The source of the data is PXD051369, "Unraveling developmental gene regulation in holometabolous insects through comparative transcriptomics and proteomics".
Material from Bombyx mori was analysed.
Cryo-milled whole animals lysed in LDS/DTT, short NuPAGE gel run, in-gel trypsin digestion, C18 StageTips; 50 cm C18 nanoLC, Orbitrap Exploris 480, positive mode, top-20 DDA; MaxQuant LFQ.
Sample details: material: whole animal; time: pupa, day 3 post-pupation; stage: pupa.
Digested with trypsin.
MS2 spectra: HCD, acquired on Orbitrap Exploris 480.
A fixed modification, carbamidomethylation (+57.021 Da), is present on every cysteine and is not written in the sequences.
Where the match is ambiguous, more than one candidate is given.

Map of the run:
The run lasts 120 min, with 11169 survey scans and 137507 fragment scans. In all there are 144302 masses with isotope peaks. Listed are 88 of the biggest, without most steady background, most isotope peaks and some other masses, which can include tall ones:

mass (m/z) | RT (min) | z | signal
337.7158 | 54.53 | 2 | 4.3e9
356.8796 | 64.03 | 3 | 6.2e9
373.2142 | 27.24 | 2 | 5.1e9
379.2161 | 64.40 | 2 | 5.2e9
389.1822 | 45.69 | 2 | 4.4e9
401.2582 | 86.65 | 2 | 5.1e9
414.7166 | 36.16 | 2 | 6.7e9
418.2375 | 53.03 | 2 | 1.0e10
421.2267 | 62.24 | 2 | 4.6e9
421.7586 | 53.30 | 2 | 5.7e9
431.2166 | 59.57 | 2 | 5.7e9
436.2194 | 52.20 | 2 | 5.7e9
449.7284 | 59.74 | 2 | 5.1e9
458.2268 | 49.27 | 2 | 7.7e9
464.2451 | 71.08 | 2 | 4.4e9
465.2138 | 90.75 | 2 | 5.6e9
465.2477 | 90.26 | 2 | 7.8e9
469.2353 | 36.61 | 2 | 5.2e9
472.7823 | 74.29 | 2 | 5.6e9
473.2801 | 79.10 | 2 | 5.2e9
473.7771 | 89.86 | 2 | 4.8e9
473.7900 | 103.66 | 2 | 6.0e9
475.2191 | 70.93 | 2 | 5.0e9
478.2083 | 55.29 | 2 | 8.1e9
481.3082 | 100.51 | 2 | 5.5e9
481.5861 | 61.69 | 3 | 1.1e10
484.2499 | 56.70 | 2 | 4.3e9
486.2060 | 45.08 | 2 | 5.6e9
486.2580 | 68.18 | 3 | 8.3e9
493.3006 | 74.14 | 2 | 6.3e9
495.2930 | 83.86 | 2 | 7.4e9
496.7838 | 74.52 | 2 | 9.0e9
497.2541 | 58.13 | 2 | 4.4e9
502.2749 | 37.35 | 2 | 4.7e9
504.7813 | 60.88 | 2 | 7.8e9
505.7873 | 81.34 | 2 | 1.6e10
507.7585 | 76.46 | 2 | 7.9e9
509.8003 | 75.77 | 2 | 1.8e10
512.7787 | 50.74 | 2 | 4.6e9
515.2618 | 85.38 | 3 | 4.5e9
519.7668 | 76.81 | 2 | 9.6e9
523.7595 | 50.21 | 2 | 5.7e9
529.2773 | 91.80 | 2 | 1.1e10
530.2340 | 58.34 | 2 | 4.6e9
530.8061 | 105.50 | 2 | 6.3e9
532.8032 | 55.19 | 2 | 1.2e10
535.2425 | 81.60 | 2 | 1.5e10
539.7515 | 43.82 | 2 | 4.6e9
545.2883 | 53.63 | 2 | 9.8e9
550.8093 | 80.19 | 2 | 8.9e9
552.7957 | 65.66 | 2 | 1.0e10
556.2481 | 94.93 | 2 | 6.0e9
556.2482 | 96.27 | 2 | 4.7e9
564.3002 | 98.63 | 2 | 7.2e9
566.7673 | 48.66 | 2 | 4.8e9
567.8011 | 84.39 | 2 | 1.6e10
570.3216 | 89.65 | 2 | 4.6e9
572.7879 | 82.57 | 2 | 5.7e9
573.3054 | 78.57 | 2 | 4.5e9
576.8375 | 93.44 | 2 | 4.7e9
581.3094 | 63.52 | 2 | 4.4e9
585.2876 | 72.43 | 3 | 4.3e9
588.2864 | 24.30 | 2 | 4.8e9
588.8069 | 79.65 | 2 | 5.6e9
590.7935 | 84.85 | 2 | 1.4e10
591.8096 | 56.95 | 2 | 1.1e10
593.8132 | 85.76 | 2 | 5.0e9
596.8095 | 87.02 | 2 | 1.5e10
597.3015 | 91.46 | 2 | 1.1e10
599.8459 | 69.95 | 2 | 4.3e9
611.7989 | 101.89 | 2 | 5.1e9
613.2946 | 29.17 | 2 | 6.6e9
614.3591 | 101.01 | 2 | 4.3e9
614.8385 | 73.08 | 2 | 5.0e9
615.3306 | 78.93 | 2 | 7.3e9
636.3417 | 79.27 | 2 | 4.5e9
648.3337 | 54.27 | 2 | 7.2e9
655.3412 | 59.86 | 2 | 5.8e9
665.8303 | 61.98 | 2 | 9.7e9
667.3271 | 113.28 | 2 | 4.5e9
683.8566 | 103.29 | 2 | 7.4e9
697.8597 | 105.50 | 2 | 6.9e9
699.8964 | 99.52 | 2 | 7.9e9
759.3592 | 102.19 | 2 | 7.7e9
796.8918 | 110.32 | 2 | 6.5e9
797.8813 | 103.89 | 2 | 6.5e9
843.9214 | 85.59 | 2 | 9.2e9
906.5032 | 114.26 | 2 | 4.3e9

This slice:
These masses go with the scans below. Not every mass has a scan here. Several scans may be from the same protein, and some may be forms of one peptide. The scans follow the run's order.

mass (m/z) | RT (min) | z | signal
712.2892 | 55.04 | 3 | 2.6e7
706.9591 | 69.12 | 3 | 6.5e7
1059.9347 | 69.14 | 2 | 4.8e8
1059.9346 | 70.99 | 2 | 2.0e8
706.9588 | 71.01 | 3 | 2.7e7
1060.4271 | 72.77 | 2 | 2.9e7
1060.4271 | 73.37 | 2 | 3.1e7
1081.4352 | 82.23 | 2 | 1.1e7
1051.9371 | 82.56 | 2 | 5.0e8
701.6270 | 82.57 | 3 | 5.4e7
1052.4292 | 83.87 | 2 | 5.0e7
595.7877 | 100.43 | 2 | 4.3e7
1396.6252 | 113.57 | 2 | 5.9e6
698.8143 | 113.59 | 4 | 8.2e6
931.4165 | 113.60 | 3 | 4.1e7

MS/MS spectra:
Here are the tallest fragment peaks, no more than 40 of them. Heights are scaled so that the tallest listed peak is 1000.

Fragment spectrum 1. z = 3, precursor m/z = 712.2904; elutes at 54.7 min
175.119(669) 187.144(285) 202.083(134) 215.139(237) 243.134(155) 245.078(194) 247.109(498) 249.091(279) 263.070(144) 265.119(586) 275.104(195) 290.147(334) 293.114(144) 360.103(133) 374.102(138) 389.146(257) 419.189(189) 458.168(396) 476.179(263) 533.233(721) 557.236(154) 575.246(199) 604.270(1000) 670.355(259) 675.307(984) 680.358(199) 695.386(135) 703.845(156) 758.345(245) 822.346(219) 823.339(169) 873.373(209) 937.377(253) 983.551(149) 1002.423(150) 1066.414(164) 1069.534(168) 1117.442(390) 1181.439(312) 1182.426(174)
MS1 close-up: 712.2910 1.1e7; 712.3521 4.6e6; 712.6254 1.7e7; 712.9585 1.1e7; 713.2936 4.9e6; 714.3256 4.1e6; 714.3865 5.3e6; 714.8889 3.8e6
Putative peptide: EYNSVM(+15.99)TLDEDM(+15.99)AANEDR - 0.99
Protein: Low molecular mass lipoprotein PBMHP-6 (P09334)
Peak labels: 604.270 = y(5), 675.307 = y(6), 533.233 = y(4), 175.119 = y(1), 265.119 = a(2), 1117.442 = y(10)-CH4SO, 290.147 = y(2), 1181.439 = y(10), 187.144 = internal-TL-CO, 249.091 = internal-M(+15.99)T, 476.179 = b(4)-H2O, 389.146 = b(3)-H2O, 937.377 = y(8), 758.345 = y(7)-CH4SO, 215.139 = internal-TL, 822.346 = y(7), 873.373 = y(8)-CH4SO, 575.246 = b(5)-H2O, 275.104 = b(2)-H2O, 245.078 = internal-DE, 419.189 = y(3), 823.339 = b(7)-H2O, 1066.414 = y(9), 293.114 = b(2), 263.070 = internal-DM(+15.99), 202.083 = internal-NS, 360.103 = internal-DED

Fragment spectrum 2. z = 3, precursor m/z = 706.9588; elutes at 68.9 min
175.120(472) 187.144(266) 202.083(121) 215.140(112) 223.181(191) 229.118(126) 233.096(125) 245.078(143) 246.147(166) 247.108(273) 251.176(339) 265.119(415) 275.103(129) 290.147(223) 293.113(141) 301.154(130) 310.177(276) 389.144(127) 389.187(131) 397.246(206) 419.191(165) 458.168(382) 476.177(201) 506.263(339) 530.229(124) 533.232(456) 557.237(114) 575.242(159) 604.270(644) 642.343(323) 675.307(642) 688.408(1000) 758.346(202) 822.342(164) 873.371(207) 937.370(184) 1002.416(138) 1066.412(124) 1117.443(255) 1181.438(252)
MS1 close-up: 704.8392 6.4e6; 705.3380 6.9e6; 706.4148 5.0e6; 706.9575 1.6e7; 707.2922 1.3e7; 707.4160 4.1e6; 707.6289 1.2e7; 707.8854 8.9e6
Against scan 1, this peptide measures about 15.99 Da lighter. Shared peaks include that scan's y(3), y(4), y(5), y(6), y(7), y(8), y(9) and y(10).
Putative peptide: EYNSVMTLDEDM(+15.99)AANEDR - 0.99
Protein: Low molecular mass lipoprotein PBMHP-6 (P09334)
Peak labels: 604.270 = y(5), 675.307 = y(6), 175.120 = y(1), 533.232 = y(4), 265.119 = a(2), 187.144 = internal-TL-CO, 1117.443 = y(10)-CH4SO, 1181.438 = y(10), 290.147 = y(2), 873.371 = y(8)-CH4SO, 758.346 = y(7)-CH4SO, 476.177 = b(4)-H2O, 937.370 = y(8), 419.191 = y(3), 822.342 = y(7), 575.242 = b(5)-H2O, 245.078 = internal-DE, 293.113 = b(2), 1002.416 = y(9)-CH4SO, 301.154 = internal-NSV, 275.103 = b(2)-H2O, 389.144 = b(3)-H2O, 229.118 = internal-LD, 233.096 = internal-MT, 1066.412 = y(9), 202.083 = internal-NS, 215.140 = internal-TL

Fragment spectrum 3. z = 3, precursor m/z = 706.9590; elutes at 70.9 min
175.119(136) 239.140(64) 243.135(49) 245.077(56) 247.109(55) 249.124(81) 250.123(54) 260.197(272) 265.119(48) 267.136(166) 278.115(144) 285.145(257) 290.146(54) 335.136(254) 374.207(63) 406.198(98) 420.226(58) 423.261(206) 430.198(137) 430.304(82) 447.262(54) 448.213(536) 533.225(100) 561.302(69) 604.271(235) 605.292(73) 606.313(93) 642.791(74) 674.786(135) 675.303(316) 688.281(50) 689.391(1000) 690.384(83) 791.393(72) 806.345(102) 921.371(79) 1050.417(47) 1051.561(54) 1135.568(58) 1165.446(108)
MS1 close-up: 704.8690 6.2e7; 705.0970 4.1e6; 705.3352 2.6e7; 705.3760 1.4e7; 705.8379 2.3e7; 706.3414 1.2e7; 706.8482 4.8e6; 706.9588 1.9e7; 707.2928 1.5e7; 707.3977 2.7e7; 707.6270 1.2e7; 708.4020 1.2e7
The same precursor as scan 2, but 2 min later. A modification may sit on another residue here, which would move the fragments between the two sites. The peaks in common include scan 2's y(1), y(2), y(4), y(5) and y(6).
Putative peptide: EYNSVM(+15.99)TLDEDMAANEDR - 0.99
Protein: Low molecular mass lipoprotein PBMHP-6 (P09334)
Peak labels: 675.303 = y(6), 604.271 = y(5), 175.119 = y(1), 1165.446 = y(10), 806.345 = y(7), 533.225 = y(4), 921.371 = y(8), 290.146 = y(2), 265.119 = a(2), 1050.417 = y(9)

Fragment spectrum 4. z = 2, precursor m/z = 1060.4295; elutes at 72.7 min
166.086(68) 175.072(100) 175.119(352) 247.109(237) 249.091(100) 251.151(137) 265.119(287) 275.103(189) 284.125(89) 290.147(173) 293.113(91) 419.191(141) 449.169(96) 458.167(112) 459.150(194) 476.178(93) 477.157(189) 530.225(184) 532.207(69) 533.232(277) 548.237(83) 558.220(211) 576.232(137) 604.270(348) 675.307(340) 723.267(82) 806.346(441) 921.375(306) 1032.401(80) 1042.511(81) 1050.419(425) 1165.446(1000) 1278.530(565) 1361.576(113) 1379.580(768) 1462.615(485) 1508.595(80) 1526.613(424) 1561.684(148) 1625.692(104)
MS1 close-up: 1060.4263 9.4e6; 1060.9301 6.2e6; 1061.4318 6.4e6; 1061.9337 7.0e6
Against scan 3, the neutral mass is about 0.99 Da heavier. Shared peaks include that scan's y(2), y(4), y(5), y(6), y(7), y(8), y(9) and y(10).
Putative peptide: EYN(+0.98)SVM(+15.99)TLDEDMAANEDR - 0.80; alternatively EYNSVM(+15.99)TLDEDMAANEDR picked at isotope +1 - 0.15
Protein: Low molecular mass lipoprotein PBMHP-6 (P09334)
Peak labels for the leading candidate: 1165.446 = y(10), 1379.580 = y(12), 1278.530 = y(11), 1462.615 = y(13)-CH4SO, 806.346 = y(7), 1050.419 = y(9), 1526.613 = y(13), 175.119 = y(1), 604.270 = y(5), 675.307 = y(6), 921.375 = y(8), 265.119 = a(2), 533.232 = y(4), 275.103 = b(2)-H2O, 290.147 = y(2), 1561.684 = y(14)-CH4SO, 419.191 = y(3), 576.232 = b(5)-H2O, 1361.576 = y(12)-H2O, 1625.692 = y(14), 249.091 = internal-M(+15.99)T, 449.169 = internal-N(+0.98)SVM(+15.99), 293.113 = b(2), 723.267 = b(6)-H2O, 1032.401 = y(9)-H2O, 1508.595 = y(13)-H2O

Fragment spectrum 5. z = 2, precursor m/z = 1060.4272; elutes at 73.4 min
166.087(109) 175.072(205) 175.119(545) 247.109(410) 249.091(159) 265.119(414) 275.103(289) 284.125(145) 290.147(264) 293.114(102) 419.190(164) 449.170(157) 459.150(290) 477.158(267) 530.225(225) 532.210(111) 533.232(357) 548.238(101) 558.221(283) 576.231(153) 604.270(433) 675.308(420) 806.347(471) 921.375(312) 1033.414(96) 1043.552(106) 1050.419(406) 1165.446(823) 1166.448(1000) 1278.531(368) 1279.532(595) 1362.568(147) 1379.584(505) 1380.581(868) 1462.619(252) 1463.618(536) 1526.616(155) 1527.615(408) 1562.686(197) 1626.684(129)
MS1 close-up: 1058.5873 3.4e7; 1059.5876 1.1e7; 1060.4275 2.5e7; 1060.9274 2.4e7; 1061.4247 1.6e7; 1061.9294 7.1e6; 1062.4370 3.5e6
Against scan 3, this peptide measures about 0.98 Da heavier. Recurring here: that scan's y(2), y(4), y(5), y(6), y(7), y(8), y(9) and y(10).
Putative peptide: EYN(+0.98)SVM(+15.99)TLDEDMAANEDR - 0.98
Protein: Low molecular mass lipoprotein PBMHP-6 (P09334)
Peak labels: 1166.448 = y(10) isotope, 1165.446 = y(10), 175.119 = y(1), 1379.584 = y(12), 806.347 = y(7), 604.270 = y(5), 675.308 = y(6), 265.119 = a(2), 1050.419 = y(9), 1278.531 = y(11), 533.232 = y(4), 921.375 = y(8), 275.103 = b(2)-H2O, 477.158 = b(4)-H2O, 290.147 = y(2), 1462.619 = y(13)-CH4SO, 419.190 = y(3), 249.091 = internal-M(+15.99)T, 449.170 = internal-N(+0.98)SVM(+15.99), 1526.616 = y(13), 576.231 = b(5)-H2O, 293.114 = b(2)

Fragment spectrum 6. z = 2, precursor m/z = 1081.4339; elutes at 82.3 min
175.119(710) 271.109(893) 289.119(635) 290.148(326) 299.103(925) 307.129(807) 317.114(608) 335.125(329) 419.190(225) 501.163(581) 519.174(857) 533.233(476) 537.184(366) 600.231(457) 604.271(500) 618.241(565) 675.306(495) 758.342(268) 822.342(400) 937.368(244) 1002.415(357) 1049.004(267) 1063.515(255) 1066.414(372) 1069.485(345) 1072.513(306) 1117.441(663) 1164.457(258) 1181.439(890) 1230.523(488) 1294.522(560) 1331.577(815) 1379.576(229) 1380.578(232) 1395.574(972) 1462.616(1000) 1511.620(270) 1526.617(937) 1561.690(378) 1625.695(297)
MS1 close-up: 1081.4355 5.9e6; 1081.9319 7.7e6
Putative peptide: not identified

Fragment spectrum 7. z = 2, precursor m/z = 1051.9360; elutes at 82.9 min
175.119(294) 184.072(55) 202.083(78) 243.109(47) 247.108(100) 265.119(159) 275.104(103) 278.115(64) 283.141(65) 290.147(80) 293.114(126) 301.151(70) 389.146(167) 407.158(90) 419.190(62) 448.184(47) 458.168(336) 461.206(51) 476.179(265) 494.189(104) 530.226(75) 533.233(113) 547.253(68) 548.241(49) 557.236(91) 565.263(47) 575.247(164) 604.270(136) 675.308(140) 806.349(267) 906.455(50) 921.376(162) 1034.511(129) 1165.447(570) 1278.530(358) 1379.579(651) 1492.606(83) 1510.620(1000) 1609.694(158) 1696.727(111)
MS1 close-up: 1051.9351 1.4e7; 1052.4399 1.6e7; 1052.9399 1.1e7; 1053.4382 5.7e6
Against scan 2, this peptide measures about 16.00 Da lighter. The peaks in common include that scan's b(2), y(1), y(2), y(3), y(4), y(5) and y(6). Moved by the same mass: scan 2's y(7) to 806.349, y(8) to 921.376, y(10) to 1165.447.
Putative peptide: EYNSVMTLDEDMAANEDR - 0.99
Protein: Low molecular mass lipoprotein PBMHP-6 (P09334)
Peak labels: 1510.620 = y(13), 1379.579 = y(12), 1165.447 = y(10), 1278.530 = y(11), 175.119 = y(1), 806.349 = y(7), 476.179 = b(4)-H2O, 389.146 = b(3)-H2O, 575.247 = b(5)-H2O, 921.376 = y(8), 265.119 = a(2), 1609.694 = y(14), 675.308 = y(6), 604.270 = y(5), 293.114 = b(2), 533.233 = y(4), 1696.727 = y(15), 494.189 = b(4), 275.104 = b(2)-H2O, 407.158 = b(3), 1492.606 = y(13)-H2O, 290.147 = y(2), 202.083 = internal-NS, 301.151 = internal-NSV, 283.141 = internal-NSV-H2O, 278.115 = internal-YN, 419.190 = y(3), 184.072 = internal-NS-H2O, 461.206 = internal-MTLD

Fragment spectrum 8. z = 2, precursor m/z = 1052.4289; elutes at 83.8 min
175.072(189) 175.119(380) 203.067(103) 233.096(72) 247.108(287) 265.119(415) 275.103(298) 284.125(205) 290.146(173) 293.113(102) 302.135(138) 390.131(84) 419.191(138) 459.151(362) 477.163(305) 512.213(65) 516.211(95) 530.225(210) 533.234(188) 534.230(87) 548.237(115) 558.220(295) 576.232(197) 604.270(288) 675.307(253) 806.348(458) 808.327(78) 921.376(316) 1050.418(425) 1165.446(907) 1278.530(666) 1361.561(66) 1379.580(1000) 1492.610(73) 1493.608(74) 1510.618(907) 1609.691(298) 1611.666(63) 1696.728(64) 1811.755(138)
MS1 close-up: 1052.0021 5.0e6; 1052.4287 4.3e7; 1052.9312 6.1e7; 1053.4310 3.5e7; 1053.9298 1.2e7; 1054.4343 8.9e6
Against scan 7, the neutral mass is about 0.99 Da heavier. Shared peaks include scan 7's y(7), y(8), y(10), y(11), y(12), y(13), y(14) and y(15).
Putative peptide: EYN(+0.98)SVMTLDEDMAANEDR - 0.99
Protein: Low molecular mass lipoprotein PBMHP-6 (P09334)
Peak labels: 1379.580 = y(12), 1165.446 = y(10), 1510.618 = y(13), 1278.530 = y(11), 806.348 = y(7), 1050.418 = y(9), 265.119 = a(2), 175.119 = y(1), 921.376 = y(8), 477.163 = b(4)-H2O, 1609.691 = y(14), 275.103 = b(2)-H2O, 604.270 = y(5), 675.307 = y(6), 284.125 = internal-N(+0.98)SV-H2O, 576.232 = b(5)-H2O, 175.072 = internal-N(+0.98)S-CO, 533.234 = y(4), 290.146 = y(2), 419.191 = y(3), 302.135 = internal-N(+0.98)SV, 1811.755 = y(16), 203.067 = internal-N(+0.98)S, 293.113 = b(2), 516.211 = y(4)-NH3, 390.131 = b(3)-H2O, 808.327 = b(7)-H2O, 1493.608 = y(13)-H2O isotope, 1492.610 = y(13)-H2O, 233.096 = internal-MT, 1361.561 = y(12)-H2O, 1696.728 = y(15)

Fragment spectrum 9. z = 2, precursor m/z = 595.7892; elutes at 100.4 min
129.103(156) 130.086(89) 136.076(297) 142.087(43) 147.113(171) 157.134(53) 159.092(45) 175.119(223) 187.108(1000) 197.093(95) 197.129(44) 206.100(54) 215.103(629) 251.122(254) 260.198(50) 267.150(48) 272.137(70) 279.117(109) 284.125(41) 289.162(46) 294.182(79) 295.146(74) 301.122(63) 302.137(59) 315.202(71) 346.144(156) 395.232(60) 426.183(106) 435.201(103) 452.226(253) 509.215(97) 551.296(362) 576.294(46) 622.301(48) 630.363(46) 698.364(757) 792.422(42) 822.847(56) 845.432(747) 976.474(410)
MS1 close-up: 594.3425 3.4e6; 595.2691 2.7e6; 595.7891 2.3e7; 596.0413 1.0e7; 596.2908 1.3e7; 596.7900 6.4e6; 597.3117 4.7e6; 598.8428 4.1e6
Putative peptide: DVMFFVYNR - 0.99
Protein: Low molecular mass lipoprotein PBMHP-6 (P09334)
Peak labels: 187.108 = a(2), 698.364 = y(5), 845.432 = y(6), 215.103 = b(2), 976.474 = y(7), 551.296 = y(4), 136.076 = immonium Y, 251.122 = internal-MF-CO, 452.226 = y(3), 175.119 = y(1), 346.144 = b(3), 279.117 = internal-MF, 426.183 = internal-MFF, 435.201 = y(3)-NH3, 197.093 = b(2)-H2O, 295.146 = internal-FF, 272.137 = y(2)-NH3, 267.150 = internal-FF-CO, 289.162 = y(2)

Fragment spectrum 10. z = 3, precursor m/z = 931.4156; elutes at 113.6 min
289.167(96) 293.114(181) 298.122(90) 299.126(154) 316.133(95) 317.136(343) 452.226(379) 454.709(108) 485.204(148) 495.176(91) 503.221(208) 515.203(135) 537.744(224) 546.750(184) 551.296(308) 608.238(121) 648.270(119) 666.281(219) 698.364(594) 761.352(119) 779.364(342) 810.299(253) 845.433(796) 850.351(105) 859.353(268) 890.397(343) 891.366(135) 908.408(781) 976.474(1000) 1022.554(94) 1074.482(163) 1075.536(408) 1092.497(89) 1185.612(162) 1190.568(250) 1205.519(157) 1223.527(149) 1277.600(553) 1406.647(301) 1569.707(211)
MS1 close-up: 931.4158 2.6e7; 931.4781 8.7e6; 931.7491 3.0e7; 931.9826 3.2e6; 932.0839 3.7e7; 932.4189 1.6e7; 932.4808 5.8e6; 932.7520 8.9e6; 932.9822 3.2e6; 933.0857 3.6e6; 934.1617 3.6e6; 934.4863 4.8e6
Compared with scan 9, this peptide measures about 1601.66 Da heavier. Recurring here: scan 9's y(3), y(4), y(5), y(6) and y(7).
Putative peptide: (+42.01)-HHWYLEPSMYESDVMFFVYNR - 0.85; alternatively anything else - 0.15
Protein: Low molecular mass lipoprotein PBMHP-6 (P09334)
Peak labels: 976.474 = y(7), 845.433 = y(6), 908.408 = b(6), 698.364 = y(5), 1277.600 = y(10), 1075.536 = y(8), 452.226 = y(3), 890.397 = b(6)-H2O, 317.136 = b(2), 779.364 = b(5), 551.296 = y(4), 1406.647 = y(11), 859.353 = b(13)^2+, 1190.568 = y(9), 537.744 = b(8)-H2O^2+, 666.281 = b(4), 1569.707 = y(12), 503.221 = b(3), 546.750 = b(8)^2+, 293.114 = internal-YE, 1074.482 = b(8)-H2O, 1205.519 = b(9)-H2O, 299.126 = b(2)-H2O, 1223.527 = b(9), 485.204 = b(3)-H2O, 608.238 = internal-PSMYE, 761.352 = b(5)-H2O, 648.270 = b(4)-H2O, 454.709 = b(6)^2+, 850.351 = b(13)-H2O^2+, 316.133 = internal-PSM, 495.176 = internal-YESD, 298.122 = internal-PSM-H2O, 1092.497 = b(8)

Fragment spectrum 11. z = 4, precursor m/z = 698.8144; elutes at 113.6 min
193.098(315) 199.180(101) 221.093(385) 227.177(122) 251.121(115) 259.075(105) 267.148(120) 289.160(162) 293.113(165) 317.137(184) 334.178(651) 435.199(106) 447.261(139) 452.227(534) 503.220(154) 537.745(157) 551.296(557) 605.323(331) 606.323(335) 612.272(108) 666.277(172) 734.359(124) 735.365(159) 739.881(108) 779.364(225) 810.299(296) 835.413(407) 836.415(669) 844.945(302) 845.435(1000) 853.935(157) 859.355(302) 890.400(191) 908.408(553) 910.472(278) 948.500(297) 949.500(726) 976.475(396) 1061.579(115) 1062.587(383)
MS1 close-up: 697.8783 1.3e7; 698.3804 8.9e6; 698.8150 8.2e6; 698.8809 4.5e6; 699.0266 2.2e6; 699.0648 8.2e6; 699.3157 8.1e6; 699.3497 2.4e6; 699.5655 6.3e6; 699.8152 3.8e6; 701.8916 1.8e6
The same neutral mass as scan 10, in a different charge state and at about the same time. The peaks in common include scan 10's b(4), b(5), b(6), b(13)^2+, y(3), y(4), y(6) and y(7).
Putative peptide: (+42.01)-HHWYLEPSMYESDVMFFVYNR - 0.85; alternatively anything else - 0.15
Protein: Low molecular mass lipoprotein PBMHP-6 (P09334)
Peak labels: 845.435 = y(6), 551.296 = y(4), 908.408 = b(6), 452.227 = y(3), 976.475 = y(7), 859.355 = b(13)^2+, 779.364 = b(5), 890.400 = b(6)-H2O, 317.137 = b(2), 666.277 = b(4), 293.113 = internal-YE, 289.160 = y(2), 537.745 = b(8)-H2O^2+, 503.220 = b(3), 612.272 = b(9)^2+, 435.199 = y(3)-NH3

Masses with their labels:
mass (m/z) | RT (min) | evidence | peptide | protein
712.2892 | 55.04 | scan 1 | EYNSVM(+15.99)TLDEDM(+15.99)AANEDR | Low molecular mass lipoprotein PBMHP-6 (P09334)
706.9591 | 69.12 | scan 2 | EYNSVMTLDEDM(+15.99)AANEDR | Low molecular mass lipoprotein PBMHP-6 (P09334)
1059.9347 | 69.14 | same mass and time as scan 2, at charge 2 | EYNSVMTLDEDM(+15.99)AANEDR | Low molecular mass lipoprotein PBMHP-6 (P09334)
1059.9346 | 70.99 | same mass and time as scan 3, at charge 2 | EYNSVM(+15.99)TLDEDMAANEDR | Low molecular mass lipoprotein PBMHP-6 (P09334)
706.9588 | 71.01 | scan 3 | EYNSVM(+15.99)TLDEDMAANEDR | Low molecular mass lipoprotein PBMHP-6 (P09334)
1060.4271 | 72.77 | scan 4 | EYN(+0.98)SVM(+15.99)TLDEDMAANEDR (uncertain) | Low molecular mass lipoprotein PBMHP-6 (P09334)
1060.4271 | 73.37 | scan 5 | EYN(+0.98)SVM(+15.99)TLDEDMAANEDR | Low molecular mass lipoprotein PBMHP-6 (P09334)
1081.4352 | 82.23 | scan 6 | unlabelled | -
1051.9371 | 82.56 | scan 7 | EYNSVMTLDEDMAANEDR | Low molecular mass lipoprotein PBMHP-6 (P09334)
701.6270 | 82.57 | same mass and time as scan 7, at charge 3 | EYNSVMTLDEDMAANEDR | Low molecular mass lipoprotein PBMHP-6 (P09334)
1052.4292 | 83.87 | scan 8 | EYN(+0.98)SVMTLDEDMAANEDR | Low molecular mass lipoprotein PBMHP-6 (P09334)
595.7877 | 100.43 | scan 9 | DVMFFVYNR | Low molecular mass lipoprotein PBMHP-6 (P09334)
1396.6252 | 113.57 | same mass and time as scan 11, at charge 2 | (+42.01)-HHWYLEPSMYESDVMFFVYNR | Low molecular mass lipoprotein PBMHP-6 (P09334)
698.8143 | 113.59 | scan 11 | (+42.01)-HHWYLEPSMYESDVMFFVYNR | Low molecular mass lipoprotein PBMHP-6 (P09334)
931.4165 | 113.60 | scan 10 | (+42.01)-HHWYLEPSMYESDVMFFVYNR | Low molecular mass lipoprotein PBMHP-6 (P09334)

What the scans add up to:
- Scans 1, 2, 3, 4, 5, 7, 8, 9, 10 and 11: 3 peptides of Low molecular mass lipoprotein PBMHP-6 (P09334). These scans cover residues 195-233 of its 256 residues.